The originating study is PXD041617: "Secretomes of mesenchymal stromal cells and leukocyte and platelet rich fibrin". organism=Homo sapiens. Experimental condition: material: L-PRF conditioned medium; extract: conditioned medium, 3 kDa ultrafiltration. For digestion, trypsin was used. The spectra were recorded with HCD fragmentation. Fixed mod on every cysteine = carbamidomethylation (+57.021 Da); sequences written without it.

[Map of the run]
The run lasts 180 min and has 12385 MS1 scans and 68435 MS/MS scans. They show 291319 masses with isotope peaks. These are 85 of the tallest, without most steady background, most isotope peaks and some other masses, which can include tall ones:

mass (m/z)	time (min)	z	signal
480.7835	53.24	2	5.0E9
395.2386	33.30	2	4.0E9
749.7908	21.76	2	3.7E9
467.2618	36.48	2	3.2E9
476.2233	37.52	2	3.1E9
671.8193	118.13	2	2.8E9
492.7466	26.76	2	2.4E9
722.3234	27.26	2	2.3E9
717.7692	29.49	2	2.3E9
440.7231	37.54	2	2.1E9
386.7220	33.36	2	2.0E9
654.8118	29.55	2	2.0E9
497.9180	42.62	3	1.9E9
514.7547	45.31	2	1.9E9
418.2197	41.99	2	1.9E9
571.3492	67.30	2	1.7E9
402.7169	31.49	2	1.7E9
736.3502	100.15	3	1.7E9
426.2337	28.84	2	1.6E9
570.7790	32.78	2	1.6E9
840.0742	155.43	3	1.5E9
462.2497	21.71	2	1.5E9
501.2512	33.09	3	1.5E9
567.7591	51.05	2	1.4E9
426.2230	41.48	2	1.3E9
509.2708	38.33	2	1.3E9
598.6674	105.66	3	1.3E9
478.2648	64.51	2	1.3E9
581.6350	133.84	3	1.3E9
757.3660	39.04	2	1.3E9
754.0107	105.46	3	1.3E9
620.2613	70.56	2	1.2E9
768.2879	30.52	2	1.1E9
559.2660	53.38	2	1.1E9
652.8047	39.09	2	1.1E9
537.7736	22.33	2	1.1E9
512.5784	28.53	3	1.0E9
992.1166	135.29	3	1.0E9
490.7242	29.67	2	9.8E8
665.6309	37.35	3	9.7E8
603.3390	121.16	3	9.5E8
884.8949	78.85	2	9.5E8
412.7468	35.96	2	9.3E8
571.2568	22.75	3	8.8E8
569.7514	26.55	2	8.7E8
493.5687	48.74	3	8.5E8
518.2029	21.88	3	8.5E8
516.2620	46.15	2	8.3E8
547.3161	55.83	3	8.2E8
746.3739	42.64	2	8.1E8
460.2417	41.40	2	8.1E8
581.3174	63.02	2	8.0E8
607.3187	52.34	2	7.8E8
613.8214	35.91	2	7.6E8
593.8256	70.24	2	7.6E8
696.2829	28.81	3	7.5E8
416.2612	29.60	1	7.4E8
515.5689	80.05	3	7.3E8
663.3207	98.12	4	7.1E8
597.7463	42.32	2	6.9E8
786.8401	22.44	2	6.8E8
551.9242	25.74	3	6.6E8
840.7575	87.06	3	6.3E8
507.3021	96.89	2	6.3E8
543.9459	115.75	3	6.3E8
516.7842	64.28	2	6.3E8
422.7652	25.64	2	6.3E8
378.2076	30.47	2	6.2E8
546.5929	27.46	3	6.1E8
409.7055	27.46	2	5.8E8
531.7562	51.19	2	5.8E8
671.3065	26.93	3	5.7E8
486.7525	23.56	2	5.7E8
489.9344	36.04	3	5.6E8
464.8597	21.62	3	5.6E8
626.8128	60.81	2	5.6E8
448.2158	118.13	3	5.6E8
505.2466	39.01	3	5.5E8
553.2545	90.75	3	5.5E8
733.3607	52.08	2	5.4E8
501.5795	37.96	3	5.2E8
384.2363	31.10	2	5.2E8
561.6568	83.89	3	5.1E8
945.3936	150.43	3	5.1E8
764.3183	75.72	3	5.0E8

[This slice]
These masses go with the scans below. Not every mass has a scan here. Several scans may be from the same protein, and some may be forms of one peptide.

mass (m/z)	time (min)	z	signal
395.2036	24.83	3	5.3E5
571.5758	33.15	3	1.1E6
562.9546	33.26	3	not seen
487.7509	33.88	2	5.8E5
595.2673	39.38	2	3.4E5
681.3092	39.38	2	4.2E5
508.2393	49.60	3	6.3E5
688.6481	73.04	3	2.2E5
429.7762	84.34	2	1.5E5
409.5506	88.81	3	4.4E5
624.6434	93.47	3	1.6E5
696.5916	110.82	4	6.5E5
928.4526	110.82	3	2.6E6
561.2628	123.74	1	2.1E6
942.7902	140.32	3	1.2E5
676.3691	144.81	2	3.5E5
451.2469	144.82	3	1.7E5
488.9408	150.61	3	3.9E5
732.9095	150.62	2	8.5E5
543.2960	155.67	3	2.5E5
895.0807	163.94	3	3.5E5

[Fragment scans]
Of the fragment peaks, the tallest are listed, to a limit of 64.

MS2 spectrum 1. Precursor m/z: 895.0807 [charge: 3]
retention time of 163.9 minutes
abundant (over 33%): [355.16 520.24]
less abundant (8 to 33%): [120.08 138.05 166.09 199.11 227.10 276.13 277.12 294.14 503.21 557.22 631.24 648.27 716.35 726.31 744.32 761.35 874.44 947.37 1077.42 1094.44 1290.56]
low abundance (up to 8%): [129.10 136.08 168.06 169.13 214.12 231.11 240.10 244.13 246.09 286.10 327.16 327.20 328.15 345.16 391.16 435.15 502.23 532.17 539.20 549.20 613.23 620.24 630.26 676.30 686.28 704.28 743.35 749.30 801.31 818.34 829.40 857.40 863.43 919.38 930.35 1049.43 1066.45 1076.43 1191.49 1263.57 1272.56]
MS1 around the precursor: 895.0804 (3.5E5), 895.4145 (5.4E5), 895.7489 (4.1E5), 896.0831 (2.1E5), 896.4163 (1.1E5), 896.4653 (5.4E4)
Assignments:
166.09: y1 +F
294.14: y2 +Q
520.24: y4 +PE
863.43: y7 +FPV
435.15: b4
549.20: b5 +N
648.27: b6 +V
761.35: b7 +L
874.44: b8 +I
276.13: y2-18
277.12: y2-17
502.23: y4-18
503.21: y4-17
286.10: b3-18
532.17: b5-17
630.26: b6-18
631.24: b6-17
743.35: b7-18
744.32: b7-17
857.40: b8-17
199.11: PT internal
214.12: NV internal
227.10: PE internal
246.09: MN internal
327.20: NVL internal
328.15: PTE internal
345.16: MNV internal
355.16: PEQ internal
557.22: PTEGGD internal
120.08: imm(F)
What it could be: {"SSEMNVLIPTEGGDFNEFPVPEQF": "90%"}

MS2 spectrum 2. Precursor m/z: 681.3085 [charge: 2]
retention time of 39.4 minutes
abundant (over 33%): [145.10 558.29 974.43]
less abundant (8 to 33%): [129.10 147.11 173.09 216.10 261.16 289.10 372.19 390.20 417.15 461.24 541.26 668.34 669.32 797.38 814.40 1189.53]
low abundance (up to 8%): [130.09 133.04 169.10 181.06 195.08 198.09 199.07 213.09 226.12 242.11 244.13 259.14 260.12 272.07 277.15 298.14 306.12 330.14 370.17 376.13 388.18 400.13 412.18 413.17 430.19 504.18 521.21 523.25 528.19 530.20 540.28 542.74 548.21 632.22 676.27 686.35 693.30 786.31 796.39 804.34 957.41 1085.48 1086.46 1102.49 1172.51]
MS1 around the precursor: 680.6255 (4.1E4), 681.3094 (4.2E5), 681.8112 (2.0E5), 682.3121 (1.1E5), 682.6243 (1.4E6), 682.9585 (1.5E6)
Assignments:
147.11: y1 +K
261.16: y2 +N
390.20: y3 +E
461.24: y4 +A
558.29: y5 +P
686.35: y6 +Q
814.40: y7 +Q
974.43: y8 +C
1102.49: y9 +Q
1189.53: y10 +S
173.09: b2 +TA
260.12: b3 +S
388.18: b4 +Q
548.21: b5 +C
676.27: b6 +Q
804.34: b7 +Q
129.10: y1-18
130.09: y1-17
244.13: y2-17
372.19: y3-18
540.28: y5-18
541.26: y5-17
668.34: y6-18
669.32: y6-17
796.39: y7-18
797.38: y7-17
957.41: y8-17
1085.48: y9-17
542.74: y9-18^2
1172.51: y10-17
242.11: b3-18
370.17: b4-18
530.20: b5-18
786.31: b7-18
145.10: a2
169.10: PA internal
198.09: SQ-18 internal
216.10: SQ internal
226.12: QP internal
289.10: QC internal
298.14: PAE internal
376.13: SQC internal
412.18: PAEN internal
417.15: QCQ internal
504.18: SQCQ internal
133.04: imm(C(cam))
What it could be: {"TASQCQQPAENK": "99%"}

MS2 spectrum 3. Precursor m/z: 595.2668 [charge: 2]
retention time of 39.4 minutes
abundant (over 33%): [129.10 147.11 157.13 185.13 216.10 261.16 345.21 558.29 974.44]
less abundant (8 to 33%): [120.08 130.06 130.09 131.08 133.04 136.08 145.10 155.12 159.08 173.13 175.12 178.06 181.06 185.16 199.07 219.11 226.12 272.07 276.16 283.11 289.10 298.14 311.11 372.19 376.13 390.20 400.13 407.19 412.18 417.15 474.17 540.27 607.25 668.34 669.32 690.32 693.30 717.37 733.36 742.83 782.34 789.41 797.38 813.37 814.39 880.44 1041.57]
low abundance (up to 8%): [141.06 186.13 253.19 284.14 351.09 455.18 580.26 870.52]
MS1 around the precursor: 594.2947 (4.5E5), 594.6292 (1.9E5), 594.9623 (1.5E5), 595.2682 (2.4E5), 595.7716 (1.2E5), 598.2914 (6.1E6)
Relative to scan 2, the neutral mass is about 172.08 Da lighter. The two peak together, so the shorter may have broken off the longer in the ion source. Shared peaks include that scan's y1, y2, y3, y5 and y8. Shifted by that mass: scan 2's b4 to 216.10 (b2 here), b5 to 376.13 (b3 here).
Assignments:
147.11: y1 +K
261.16: y2 +N
390.20: y3 +E
558.29: y5 +PA
974.44: y8 +CQQ
216.10: b2 +SQ
376.13: b3 +C
129.10: y1-18
130.09: y1-17
372.19: y3-18
668.34: y6-18
669.32: y6-17
797.38: y7-17
199.07: b2-17
298.14: PAE internal
412.18: PAEN internal
417.15: QCQ internal
133.04: imm(C(cam))
What it could be: {"SQCQQPAENK": "99%"}

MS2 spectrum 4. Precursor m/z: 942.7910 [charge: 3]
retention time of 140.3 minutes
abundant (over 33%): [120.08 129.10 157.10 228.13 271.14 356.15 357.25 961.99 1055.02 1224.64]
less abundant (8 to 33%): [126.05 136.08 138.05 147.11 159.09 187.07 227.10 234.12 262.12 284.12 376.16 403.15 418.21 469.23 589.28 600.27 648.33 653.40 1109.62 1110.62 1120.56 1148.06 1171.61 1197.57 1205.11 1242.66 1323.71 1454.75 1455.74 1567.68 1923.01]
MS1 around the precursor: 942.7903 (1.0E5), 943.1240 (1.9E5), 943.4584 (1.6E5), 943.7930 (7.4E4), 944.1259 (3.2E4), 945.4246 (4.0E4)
Assignments:
147.11: y1 +K
357.25: y3 +PL
653.40: y6 +PAQ
1109.62: y9 +NWR
1224.64: y10 +D
1323.71: y11 +V
1454.75: y12 +M
1923.01: y16
961.99: y16^2
1055.02: y18^2 +GE
1148.06: y20^2 +GE
157.10: b1 +[Carbamyl]-L
271.14: b2 +N
418.21: b3 +F
589.28: b5 +NG
129.10: a1
187.07: GE internal
227.10: EP internal
234.12: NF-28 internal
262.12: NF internal
284.12: GEP internal
356.15: EPE internal
376.16: NFN internal
469.23: PEEL internal
600.27: PEELM internal
120.08: imm(F)
159.09: imm(W)
1110.62: y9 isotope
What it could be: {"[Carbamyl]-LNFNGEGEPEELMVDNWRPAQPLK": "90%"}

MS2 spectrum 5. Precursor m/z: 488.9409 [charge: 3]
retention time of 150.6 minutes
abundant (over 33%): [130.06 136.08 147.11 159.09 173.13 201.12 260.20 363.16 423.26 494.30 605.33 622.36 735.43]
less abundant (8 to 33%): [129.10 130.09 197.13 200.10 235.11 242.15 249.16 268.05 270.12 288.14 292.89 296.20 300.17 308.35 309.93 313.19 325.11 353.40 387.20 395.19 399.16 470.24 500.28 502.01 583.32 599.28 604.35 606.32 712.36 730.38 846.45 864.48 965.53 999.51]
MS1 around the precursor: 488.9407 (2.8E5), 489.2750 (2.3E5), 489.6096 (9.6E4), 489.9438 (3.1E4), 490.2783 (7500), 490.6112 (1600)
Assignments:
147.11: y1 +K
260.20: y2 +I
423.26: y3 +Y
494.30: y4 +A
622.36: y5 +Q
735.43: y6 +L
864.48: y7 +E
965.53: y8 +T
201.12: b2 +LS
500.28: b4 +IW
730.38: b6 +TE
129.10: y1-18
130.09: y1-17
605.33: y5-17
296.20: b3-18
583.32: b5-18
712.36: b6-18
173.13: a2
200.10: QA internal
235.11: AY internal
242.15: LQ internal
270.12: WT-18 internal
288.14: WT internal
313.19: LQA internal
363.16: QAY internal
387.20: SIW internal
136.08: imm(Y)
159.09: imm(W)
What it could be: {"LSIWTELQAYIK": "99%"}

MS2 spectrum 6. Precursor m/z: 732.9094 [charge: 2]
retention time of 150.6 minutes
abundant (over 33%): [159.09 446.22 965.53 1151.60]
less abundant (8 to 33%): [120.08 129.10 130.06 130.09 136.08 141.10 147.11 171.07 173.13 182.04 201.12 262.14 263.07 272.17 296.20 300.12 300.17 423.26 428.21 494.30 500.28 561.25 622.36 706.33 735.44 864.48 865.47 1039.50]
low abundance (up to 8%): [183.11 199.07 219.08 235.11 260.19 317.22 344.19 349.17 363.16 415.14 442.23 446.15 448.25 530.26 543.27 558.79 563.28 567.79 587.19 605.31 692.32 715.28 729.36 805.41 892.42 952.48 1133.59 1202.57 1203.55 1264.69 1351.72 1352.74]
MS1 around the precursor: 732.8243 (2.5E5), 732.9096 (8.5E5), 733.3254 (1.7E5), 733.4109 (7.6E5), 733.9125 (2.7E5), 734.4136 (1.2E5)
Same neutral mass as scan 5, at another charge and at about the same time. Shared peaks include scan 5's y1, y2, y3, y4, y5, y6, y7 and y8.
Assignments:
147.11: y1 +K
260.19: y2 +I
423.26: y3 +Y
494.30: y4 +A
622.36: y5 +Q
735.44: y6 +L
864.48: y7 +E
965.53: y8 +T
1151.60: y9 +W
1264.69: y10 +I
1351.72: y11 +S
201.12: b2 +LS
500.28: b4 +IW
129.10: y1-18
130.09: y1-17
1133.59: y9-18
567.79: y9-17^2
183.11: b2-18
296.20: b3-18
173.13: a2
235.11: AY internal
363.16: QAY internal
442.23: ELQA internal
530.26: IWTE internal
136.08: imm(Y)
159.09: imm(W)
What it could be: {"LSIWTELQAYIK": "99%"}

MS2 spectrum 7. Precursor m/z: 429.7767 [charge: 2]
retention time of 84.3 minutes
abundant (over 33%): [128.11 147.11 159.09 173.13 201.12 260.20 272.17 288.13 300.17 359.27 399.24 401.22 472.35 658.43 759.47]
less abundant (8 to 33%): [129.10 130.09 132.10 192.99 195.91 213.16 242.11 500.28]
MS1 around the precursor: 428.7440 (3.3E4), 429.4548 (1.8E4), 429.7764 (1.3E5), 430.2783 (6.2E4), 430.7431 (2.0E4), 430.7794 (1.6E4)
Assignments:
147.11: y1 +K
260.20: y2 +L
359.27: y3 +V
472.35: y4 +I
658.43: y5 +W
759.47: y6 +T
201.12: b2 +VT
500.28: b4 +WI
129.10: y1-18
130.09: y1-17
173.13: a2
213.16: IV internal
272.17: WI-28 internal
288.13: TW internal
300.17: WI internal
399.24: WIV internal
401.22: TWI internal
159.09: imm(W)
What it could be: {"VTWIVLK": "99%"}

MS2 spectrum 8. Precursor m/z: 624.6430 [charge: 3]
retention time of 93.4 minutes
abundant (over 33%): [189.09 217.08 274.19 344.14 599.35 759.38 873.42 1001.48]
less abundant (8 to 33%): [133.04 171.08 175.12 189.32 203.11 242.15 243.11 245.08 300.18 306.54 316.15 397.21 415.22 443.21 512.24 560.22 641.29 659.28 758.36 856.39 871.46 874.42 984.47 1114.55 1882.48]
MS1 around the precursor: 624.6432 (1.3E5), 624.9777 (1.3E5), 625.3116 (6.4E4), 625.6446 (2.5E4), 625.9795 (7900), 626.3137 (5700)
Assignments:
175.12: y1 +R
274.19: y2 +V
599.35: y5 +PID
300.18: y5^2
759.38: y6 +C
873.42: y7 +N
1001.48: y8 +Q
1114.55: y9 +I
217.08: b2 +SE
316.15: b3 +V
415.22: b4 +V
659.28: b6 +DE
758.36: b7 +V
856.39: y7-17
984.47: y8-17
397.21: b4-18
512.24: b5-18
641.29: b6-18
189.09: a2
242.15: IQ internal
245.08: DE internal
344.14: VDE internal
443.21: EVVD internal
133.04: imm(C(cam))
What it could be: {"SEVVDEVIQNCPIDVR": "99%"}

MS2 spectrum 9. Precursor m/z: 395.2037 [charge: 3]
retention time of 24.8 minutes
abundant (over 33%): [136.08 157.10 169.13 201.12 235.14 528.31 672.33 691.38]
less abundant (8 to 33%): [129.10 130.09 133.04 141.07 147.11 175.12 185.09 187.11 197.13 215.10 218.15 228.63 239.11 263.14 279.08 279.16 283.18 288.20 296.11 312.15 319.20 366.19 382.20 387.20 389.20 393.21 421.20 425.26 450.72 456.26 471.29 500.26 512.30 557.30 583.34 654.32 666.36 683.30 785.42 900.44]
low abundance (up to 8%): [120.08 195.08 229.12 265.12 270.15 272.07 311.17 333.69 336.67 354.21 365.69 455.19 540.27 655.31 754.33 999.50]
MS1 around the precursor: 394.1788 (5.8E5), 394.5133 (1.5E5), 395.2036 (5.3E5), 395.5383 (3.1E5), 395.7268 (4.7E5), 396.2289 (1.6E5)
Assignments:
147.11: y1 +K
218.15: y2 +A
319.20: y3 +T
456.26: y4 +H
228.63: y4^2
557.30: y5 +T
279.16: y5^2
672.33: y6 +D
336.67: y6^2
785.42: y7 +I
393.21: y7^2
900.44: y8 +D
450.72: y8^2
999.50: y9 +V
500.26: y9^2
366.19: y10^3 +P
185.09: b2 +SP
129.10: y1-18
130.09: y1-17
201.12: y2-17
540.27: y5-17
270.15: y5-18^2
654.32: y6-18
655.31: y6-17
157.10: a2
389.20: prec-18^3
312.15: PVD internal
455.19: DTHT internal
What it could be: {"SPVDIDTHTAK": "99%"}

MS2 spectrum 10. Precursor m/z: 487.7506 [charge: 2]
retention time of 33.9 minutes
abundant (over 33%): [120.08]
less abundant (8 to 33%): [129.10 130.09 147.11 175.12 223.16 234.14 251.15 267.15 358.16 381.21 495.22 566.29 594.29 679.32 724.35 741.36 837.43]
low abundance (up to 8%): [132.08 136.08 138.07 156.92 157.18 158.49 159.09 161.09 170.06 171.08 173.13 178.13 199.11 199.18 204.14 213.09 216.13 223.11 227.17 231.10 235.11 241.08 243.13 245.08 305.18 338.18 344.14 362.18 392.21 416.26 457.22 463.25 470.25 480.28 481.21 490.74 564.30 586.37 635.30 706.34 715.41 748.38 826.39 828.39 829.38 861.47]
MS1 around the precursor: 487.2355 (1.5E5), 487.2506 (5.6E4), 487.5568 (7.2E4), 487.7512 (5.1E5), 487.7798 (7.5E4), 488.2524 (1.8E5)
Assignments:
147.11: y1 +K
234.14: y2 +S
381.21: y3 +F
480.28: y4 +V
724.35: y6 +ED
837.43: y7 +L
251.15: b2 +HL
495.22: b4 +ED
594.29: b5 +V
741.36: b6 +F
828.39: b7 +S
129.10: y1-18
130.09: y1-17
216.13: y2-18
706.34: y6-18
362.18: b3-18
223.16: a2
566.29: a5
235.11: FS internal
243.13: LE internal
245.08: ED internal
344.14: EDV internal
358.16: LED internal
120.08: imm(F)
What it could be: {"HLEDVFSK": "99%"}

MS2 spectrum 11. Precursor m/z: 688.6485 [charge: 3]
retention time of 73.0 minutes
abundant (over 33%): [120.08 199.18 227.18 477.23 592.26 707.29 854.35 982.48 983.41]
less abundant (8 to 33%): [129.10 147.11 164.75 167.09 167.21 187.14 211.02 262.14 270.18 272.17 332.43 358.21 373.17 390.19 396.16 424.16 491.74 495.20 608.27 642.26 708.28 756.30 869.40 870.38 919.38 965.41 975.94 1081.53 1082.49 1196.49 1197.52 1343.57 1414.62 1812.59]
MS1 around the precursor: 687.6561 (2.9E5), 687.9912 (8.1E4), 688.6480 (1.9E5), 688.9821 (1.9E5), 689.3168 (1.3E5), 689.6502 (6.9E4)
Assignments:
147.11: y1 +K
262.14: y2 +D
390.19: y3 +Q
477.23: y4 +S
592.26: y5 +D
707.29: y6 +D
854.35: y7 +F
983.41: y8 +E
1196.49: y10 +NV
1343.57: y11 +F
1414.62: y12 +A
919.38: y16^2
975.94: y17^2 +L
227.18: b2 +IL
982.48: b9
491.74: b9^2
1081.53: b10 +V
129.10: y1-18
373.17: y3-17
199.18: a2
424.16: NN[Deamidated]GH internal
120.08: imm(F)
What it could be: {"ILNN[Deamidated]GHAFNVEFDDSQDK": "80%", "ILN[Deamidated]NGHAFNVEFDDSQDK": "15%"}
The site of the modification is ambiguous.

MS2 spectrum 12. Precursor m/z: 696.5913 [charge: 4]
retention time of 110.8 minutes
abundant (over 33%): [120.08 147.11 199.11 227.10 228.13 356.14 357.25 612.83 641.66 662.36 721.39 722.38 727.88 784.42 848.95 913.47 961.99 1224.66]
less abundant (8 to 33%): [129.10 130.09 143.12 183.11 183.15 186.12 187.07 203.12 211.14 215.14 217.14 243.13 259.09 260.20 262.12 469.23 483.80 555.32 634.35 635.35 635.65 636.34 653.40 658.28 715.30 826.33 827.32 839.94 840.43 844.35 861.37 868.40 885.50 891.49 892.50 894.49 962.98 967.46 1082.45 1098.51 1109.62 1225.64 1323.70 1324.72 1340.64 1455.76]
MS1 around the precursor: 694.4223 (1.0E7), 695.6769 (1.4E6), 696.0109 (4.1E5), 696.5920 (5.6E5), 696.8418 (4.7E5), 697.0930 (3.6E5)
Relative to scan 4, this peptide measures about 43.02 Da lighter. Shared peaks include that scan's y1, y3, y6, y9, y10, y11 and y16^2.
Assignments:
147.11: y1 +K
260.20: y2 +L
357.25: y3 +P
653.40: y6 +PAQ
1109.62: y9 +NWR
555.32: y9^2
1224.66: y10 +D
612.83: y10^2
1323.70: y11 +V
662.36: y11^2
727.88: y12^2 +M
784.42: y13^2 +L
848.95: y14^2 +E
913.47: y15^2 +E
961.99: y16^2 +P
641.66: y16^3
228.13: b2 +LN
861.37: b8
129.10: y1-18
130.09: y1-17
839.94: y14-18^2
840.43: y14-17^2
658.28: b6-17
715.30: b7-17
844.35: b8-17
183.15: PL-28 internal
187.07: GE internal
199.11: EP-28 internal
211.14: PL internal
215.14: EL-28 internal
227.10: EP internal
243.13: EL internal
259.09: EE internal
262.12: NF internal
356.14: EPE internal
469.23: PEEL internal
120.08: imm(F)
What it could be: {"LNFNGEGEPEELMVDNWRPAQPLK": "99%"}

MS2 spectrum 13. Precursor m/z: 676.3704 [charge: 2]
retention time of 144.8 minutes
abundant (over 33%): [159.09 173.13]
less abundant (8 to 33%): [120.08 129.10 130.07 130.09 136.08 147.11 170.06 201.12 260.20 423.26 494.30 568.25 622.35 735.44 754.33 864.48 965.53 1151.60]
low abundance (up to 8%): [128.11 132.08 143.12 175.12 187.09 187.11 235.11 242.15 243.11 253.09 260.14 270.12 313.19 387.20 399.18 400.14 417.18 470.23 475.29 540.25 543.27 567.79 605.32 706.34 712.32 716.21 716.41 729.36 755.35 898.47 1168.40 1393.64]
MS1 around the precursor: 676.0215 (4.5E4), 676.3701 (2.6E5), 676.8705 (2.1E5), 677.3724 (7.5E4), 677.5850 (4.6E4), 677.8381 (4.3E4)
Against scan 5, this peptide measures about 113.07 Da lighter. The peaks in common include that scan's y1, y2, y3, y4, y5, y6, y7 and y8. Shifted by that mass: that scan's b4 to 387.20 (b3 here).
Assignments:
147.11: y1 +K
260.20: y2 +I
423.26: y3 +Y
494.30: y4 +A
622.35: y5 +Q
735.44: y6 +L
864.48: y7 +E
965.53: y8 +T
1151.60: y9 +W
201.12: b2 +SI
387.20: b3 +W
129.10: y1-18
130.09: y1-17
567.79: y9-17^2
173.13: a2
235.11: AY internal
242.15: LQ internal
313.19: LQA internal
417.18: WTE internal
136.08: imm(Y)
159.09: imm(W)
What it could be: {"SIWTELQAYIK": "90%"}

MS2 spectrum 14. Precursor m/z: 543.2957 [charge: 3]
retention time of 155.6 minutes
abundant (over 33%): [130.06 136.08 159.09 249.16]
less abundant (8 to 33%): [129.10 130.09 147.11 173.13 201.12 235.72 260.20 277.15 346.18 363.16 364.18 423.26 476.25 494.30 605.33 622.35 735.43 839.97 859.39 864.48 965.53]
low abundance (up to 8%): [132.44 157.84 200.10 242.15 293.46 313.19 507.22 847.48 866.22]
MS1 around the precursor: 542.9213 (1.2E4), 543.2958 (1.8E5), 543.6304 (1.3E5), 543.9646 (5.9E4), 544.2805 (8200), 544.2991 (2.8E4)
Compared with scan 6, this peptide measures about 163.06 Da heavier. Recurring here: scan 6's y1, y2, y3, y4, y5, y6, y7 and y8. Moved by the same mass: that scan's b2 to 364.18 (b3 here).
Assignments:
147.11: y1 +K
260.20: y2 +I
423.26: y3 +Y
494.30: y4 +A
622.35: y5 +Q
735.43: y6 +L
864.48: y7 +E
965.53: y8 +T
277.15: b2 +YL
364.18: b3 +S
129.10: y1-18
130.09: y1-17
605.33: y5-17
346.18: b3-18
249.16: a2
173.13: LS-28 internal
200.10: QA internal
201.12: LS internal
242.15: LQ internal
313.19: LQA internal
363.16: QAY internal
476.25: LQAY internal
136.08: imm(Y)
159.09: imm(W)
What it could be: {"YLSIWTELQAYIK": "99%"}

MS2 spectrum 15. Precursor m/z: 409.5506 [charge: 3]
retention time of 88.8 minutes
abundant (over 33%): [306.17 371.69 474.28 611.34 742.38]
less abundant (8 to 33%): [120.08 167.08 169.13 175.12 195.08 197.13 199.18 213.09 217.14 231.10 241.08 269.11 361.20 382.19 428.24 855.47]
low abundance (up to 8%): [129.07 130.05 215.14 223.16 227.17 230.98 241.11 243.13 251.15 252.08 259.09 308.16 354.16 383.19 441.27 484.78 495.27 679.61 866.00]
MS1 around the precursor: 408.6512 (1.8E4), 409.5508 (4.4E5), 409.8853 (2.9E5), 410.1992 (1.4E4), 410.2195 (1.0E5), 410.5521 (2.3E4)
Assignments:
175.12: y1 +R
361.20: y2 +W
474.28: y3 +L
611.34: y4 +H
306.17: y4^2
742.38: y5 +M
371.69: y5^2
855.47: y6 +L
428.24: y6^2
484.78: y7^2 +I
259.09: b2 +EE
241.08: b2-18
354.16: b3-18
231.10: a2
199.18: IL-28 internal
215.14: EI-28 internal
223.16: HL-28 internal
227.17: IL internal
241.11: MH-28 internal
243.13: EI internal
251.15: HL internal
269.11: MH internal
382.19: LMH internal
495.27: ILMH internal
What it could be: {"EEILMHLWR": "99%"}

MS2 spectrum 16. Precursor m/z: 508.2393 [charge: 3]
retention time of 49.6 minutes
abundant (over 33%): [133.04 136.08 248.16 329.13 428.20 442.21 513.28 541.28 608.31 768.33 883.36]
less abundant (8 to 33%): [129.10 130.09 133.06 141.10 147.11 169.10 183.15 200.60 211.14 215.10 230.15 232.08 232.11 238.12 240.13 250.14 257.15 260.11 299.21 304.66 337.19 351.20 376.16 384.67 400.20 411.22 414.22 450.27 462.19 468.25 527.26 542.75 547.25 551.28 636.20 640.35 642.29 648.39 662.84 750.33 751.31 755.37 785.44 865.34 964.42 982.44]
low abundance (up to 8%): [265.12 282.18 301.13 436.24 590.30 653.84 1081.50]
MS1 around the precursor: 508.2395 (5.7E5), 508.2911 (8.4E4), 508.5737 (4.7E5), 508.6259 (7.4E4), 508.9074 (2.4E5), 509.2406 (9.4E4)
Assignments:
147.11: y1 +K
248.16: y2 +T
411.22: y3 +Y
468.25: y4 +G
551.28: y5 +T[Dehydrated]
608.31: y6 +G
304.66: y6^2
768.33: y7 +C
384.67: y7^2
883.36: y8 +D
982.44: y9 +V
1081.50: y10 +V
211.14: b2 +LP
282.18: b3 +A
442.21: b4 +C
541.28: b5 +V
640.35: b6 +V
755.37: b7 +D
129.10: y1-18
130.09: y1-17
230.15: y2-18
590.30: y6-18
750.33: y7-18
751.31: y7-17
376.16: y7-17^2
865.34: y8-18
964.42: y9-18
183.15: a2
414.22: a4
513.28: a5
141.10: PA-28 internal
169.10: PA internal
215.10: VD internal
232.11: CV-28 internal
260.11: CV internal
265.12: YT internal
329.13: PAC internal
428.20: PACV internal
527.26: PACVV internal
642.29: PACVVD internal
133.04: imm(C(cam))
136.08: imm(Y)
What it could be: {"LPACVVDCGT[Dehydrated]GYTK": "90%"}

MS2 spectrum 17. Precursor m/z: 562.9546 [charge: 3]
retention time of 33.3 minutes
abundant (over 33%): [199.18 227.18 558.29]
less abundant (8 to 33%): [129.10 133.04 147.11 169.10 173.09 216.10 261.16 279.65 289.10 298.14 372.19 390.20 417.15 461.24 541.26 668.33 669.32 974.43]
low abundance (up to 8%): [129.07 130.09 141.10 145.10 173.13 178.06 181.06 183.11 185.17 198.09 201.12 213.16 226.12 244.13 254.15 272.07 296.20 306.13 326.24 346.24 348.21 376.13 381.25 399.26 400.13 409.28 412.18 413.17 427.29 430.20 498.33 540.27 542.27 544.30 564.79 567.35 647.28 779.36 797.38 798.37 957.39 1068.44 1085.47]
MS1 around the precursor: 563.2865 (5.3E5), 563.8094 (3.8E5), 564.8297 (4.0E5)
Compared with scan 2, the neutral mass is about 325.24 Da heavier. The peaks in common include that scan's y1, y2, y3, y4, y5 and y8. Moved by the same mass: that scan's b2 to 498.33 (b5 here).
Assignments:
147.11: y1 +K
261.16: y2 +N
390.20: y3 +E
461.24: y4 +A
558.29: y5 +P
279.65: y5^2
974.43: y8 +CQQ
227.18: b2 +LL
326.24: b3 +V
427.29: b4 +T
498.33: b5 +A
129.10: y1-18
130.09: y1-17
244.13: y2-17
372.19: y3-18
540.27: y5-18
541.26: y5-17
668.33: y6-18
669.32: y6-17
797.38: y7-17
1085.47: y9-17
567.35: b6-18
199.18: a2
141.10: PA-28 internal
145.10: TA-28 internal
169.10: PA internal
173.09: TA internal
173.13: VT-28 internal
183.11: VT-18 internal
185.17: LV-28 internal
198.09: SQ-18 internal
201.12: VT internal
213.16: LV internal
216.10: SQ internal
226.12: QP internal
289.10: QC internal
298.14: PAE internal
376.13: SQC internal
412.18: PAEN internal
417.15: QCQ internal
133.04: imm(C(cam))
What it could be: {"LLVTASQCQQPAENK": "99%"}

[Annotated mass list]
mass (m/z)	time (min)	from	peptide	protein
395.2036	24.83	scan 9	SPVDIDTHTAK	CA2
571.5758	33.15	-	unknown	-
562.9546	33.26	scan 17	LLVTASQCQQPAENK	CAP1
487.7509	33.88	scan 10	HLEDVFSK	CNDP1
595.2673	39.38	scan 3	SQCQQPAENK	CAP1
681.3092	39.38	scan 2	TASQCQQPAENK	CAP1
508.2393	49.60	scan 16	LPACVVDCGT[Dehydrated]GYTK	ACTR3
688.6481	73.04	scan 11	ILNN[Deamidated]GHAFNVEFDDSQDK (site uncertain)	CA2
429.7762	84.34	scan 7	VTWIVLK	CA2 (or a close relative)
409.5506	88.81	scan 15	EEILMHLWR	CNDP1
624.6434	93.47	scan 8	SEVVDEVIQNCPIDVR	ACTR3
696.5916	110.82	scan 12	LNFNGEGEPEELMVDNWRPAQPLK	CA2
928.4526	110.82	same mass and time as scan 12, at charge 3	LNFNGEGEPEELMVDNWRPAQPLK	CA2
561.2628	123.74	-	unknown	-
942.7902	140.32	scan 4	[Carbamyl]-LNFNGEGEPEELMVDNWRPAQPLK	CA2
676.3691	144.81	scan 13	SIWTELQAYIK	CAP1
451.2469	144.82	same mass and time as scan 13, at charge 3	SIWTELQAYIK	CAP1
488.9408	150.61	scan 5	LSIWTELQAYIK	CAP1
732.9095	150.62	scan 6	LSIWTELQAYIK	CAP1
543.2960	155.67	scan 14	YLSIWTELQAYIK	CAP1
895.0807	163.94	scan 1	SSEMNVLIPTEGGDFNEFPVPEQF	CAP1

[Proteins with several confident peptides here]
- Scans 1, 2, 3, 5, 6, 13, 14 and 17: 7 peptides of Adenylyl cyclase-associated protein 1 (CAP1, Q01518). These scans cover residues 86-100, 186-198 and 434-457 of its 475 residues.
- Scans 4, 7, 9, 11 and 12: 4 peptides of Carbonic anhydrase 2 (CA2, P00918). These scans cover residues 29-39, 59-76, 206-212 and 228-251 of its 260 residues. 1 of the peptides could also come from a close relative.
- Scans 8 and 16: 2 peptides of Actin-related protein 3 (ACTR3, P61158). These scans cover residues 5-18 and 297-312 of its 418 residues.
- Scans 10 and 15: 2 peptides of Beta-Ala-His dipeptidase (CNDP1, Q96KN2). These scans cover residues 335-343 and 393-400 of its 507 residues.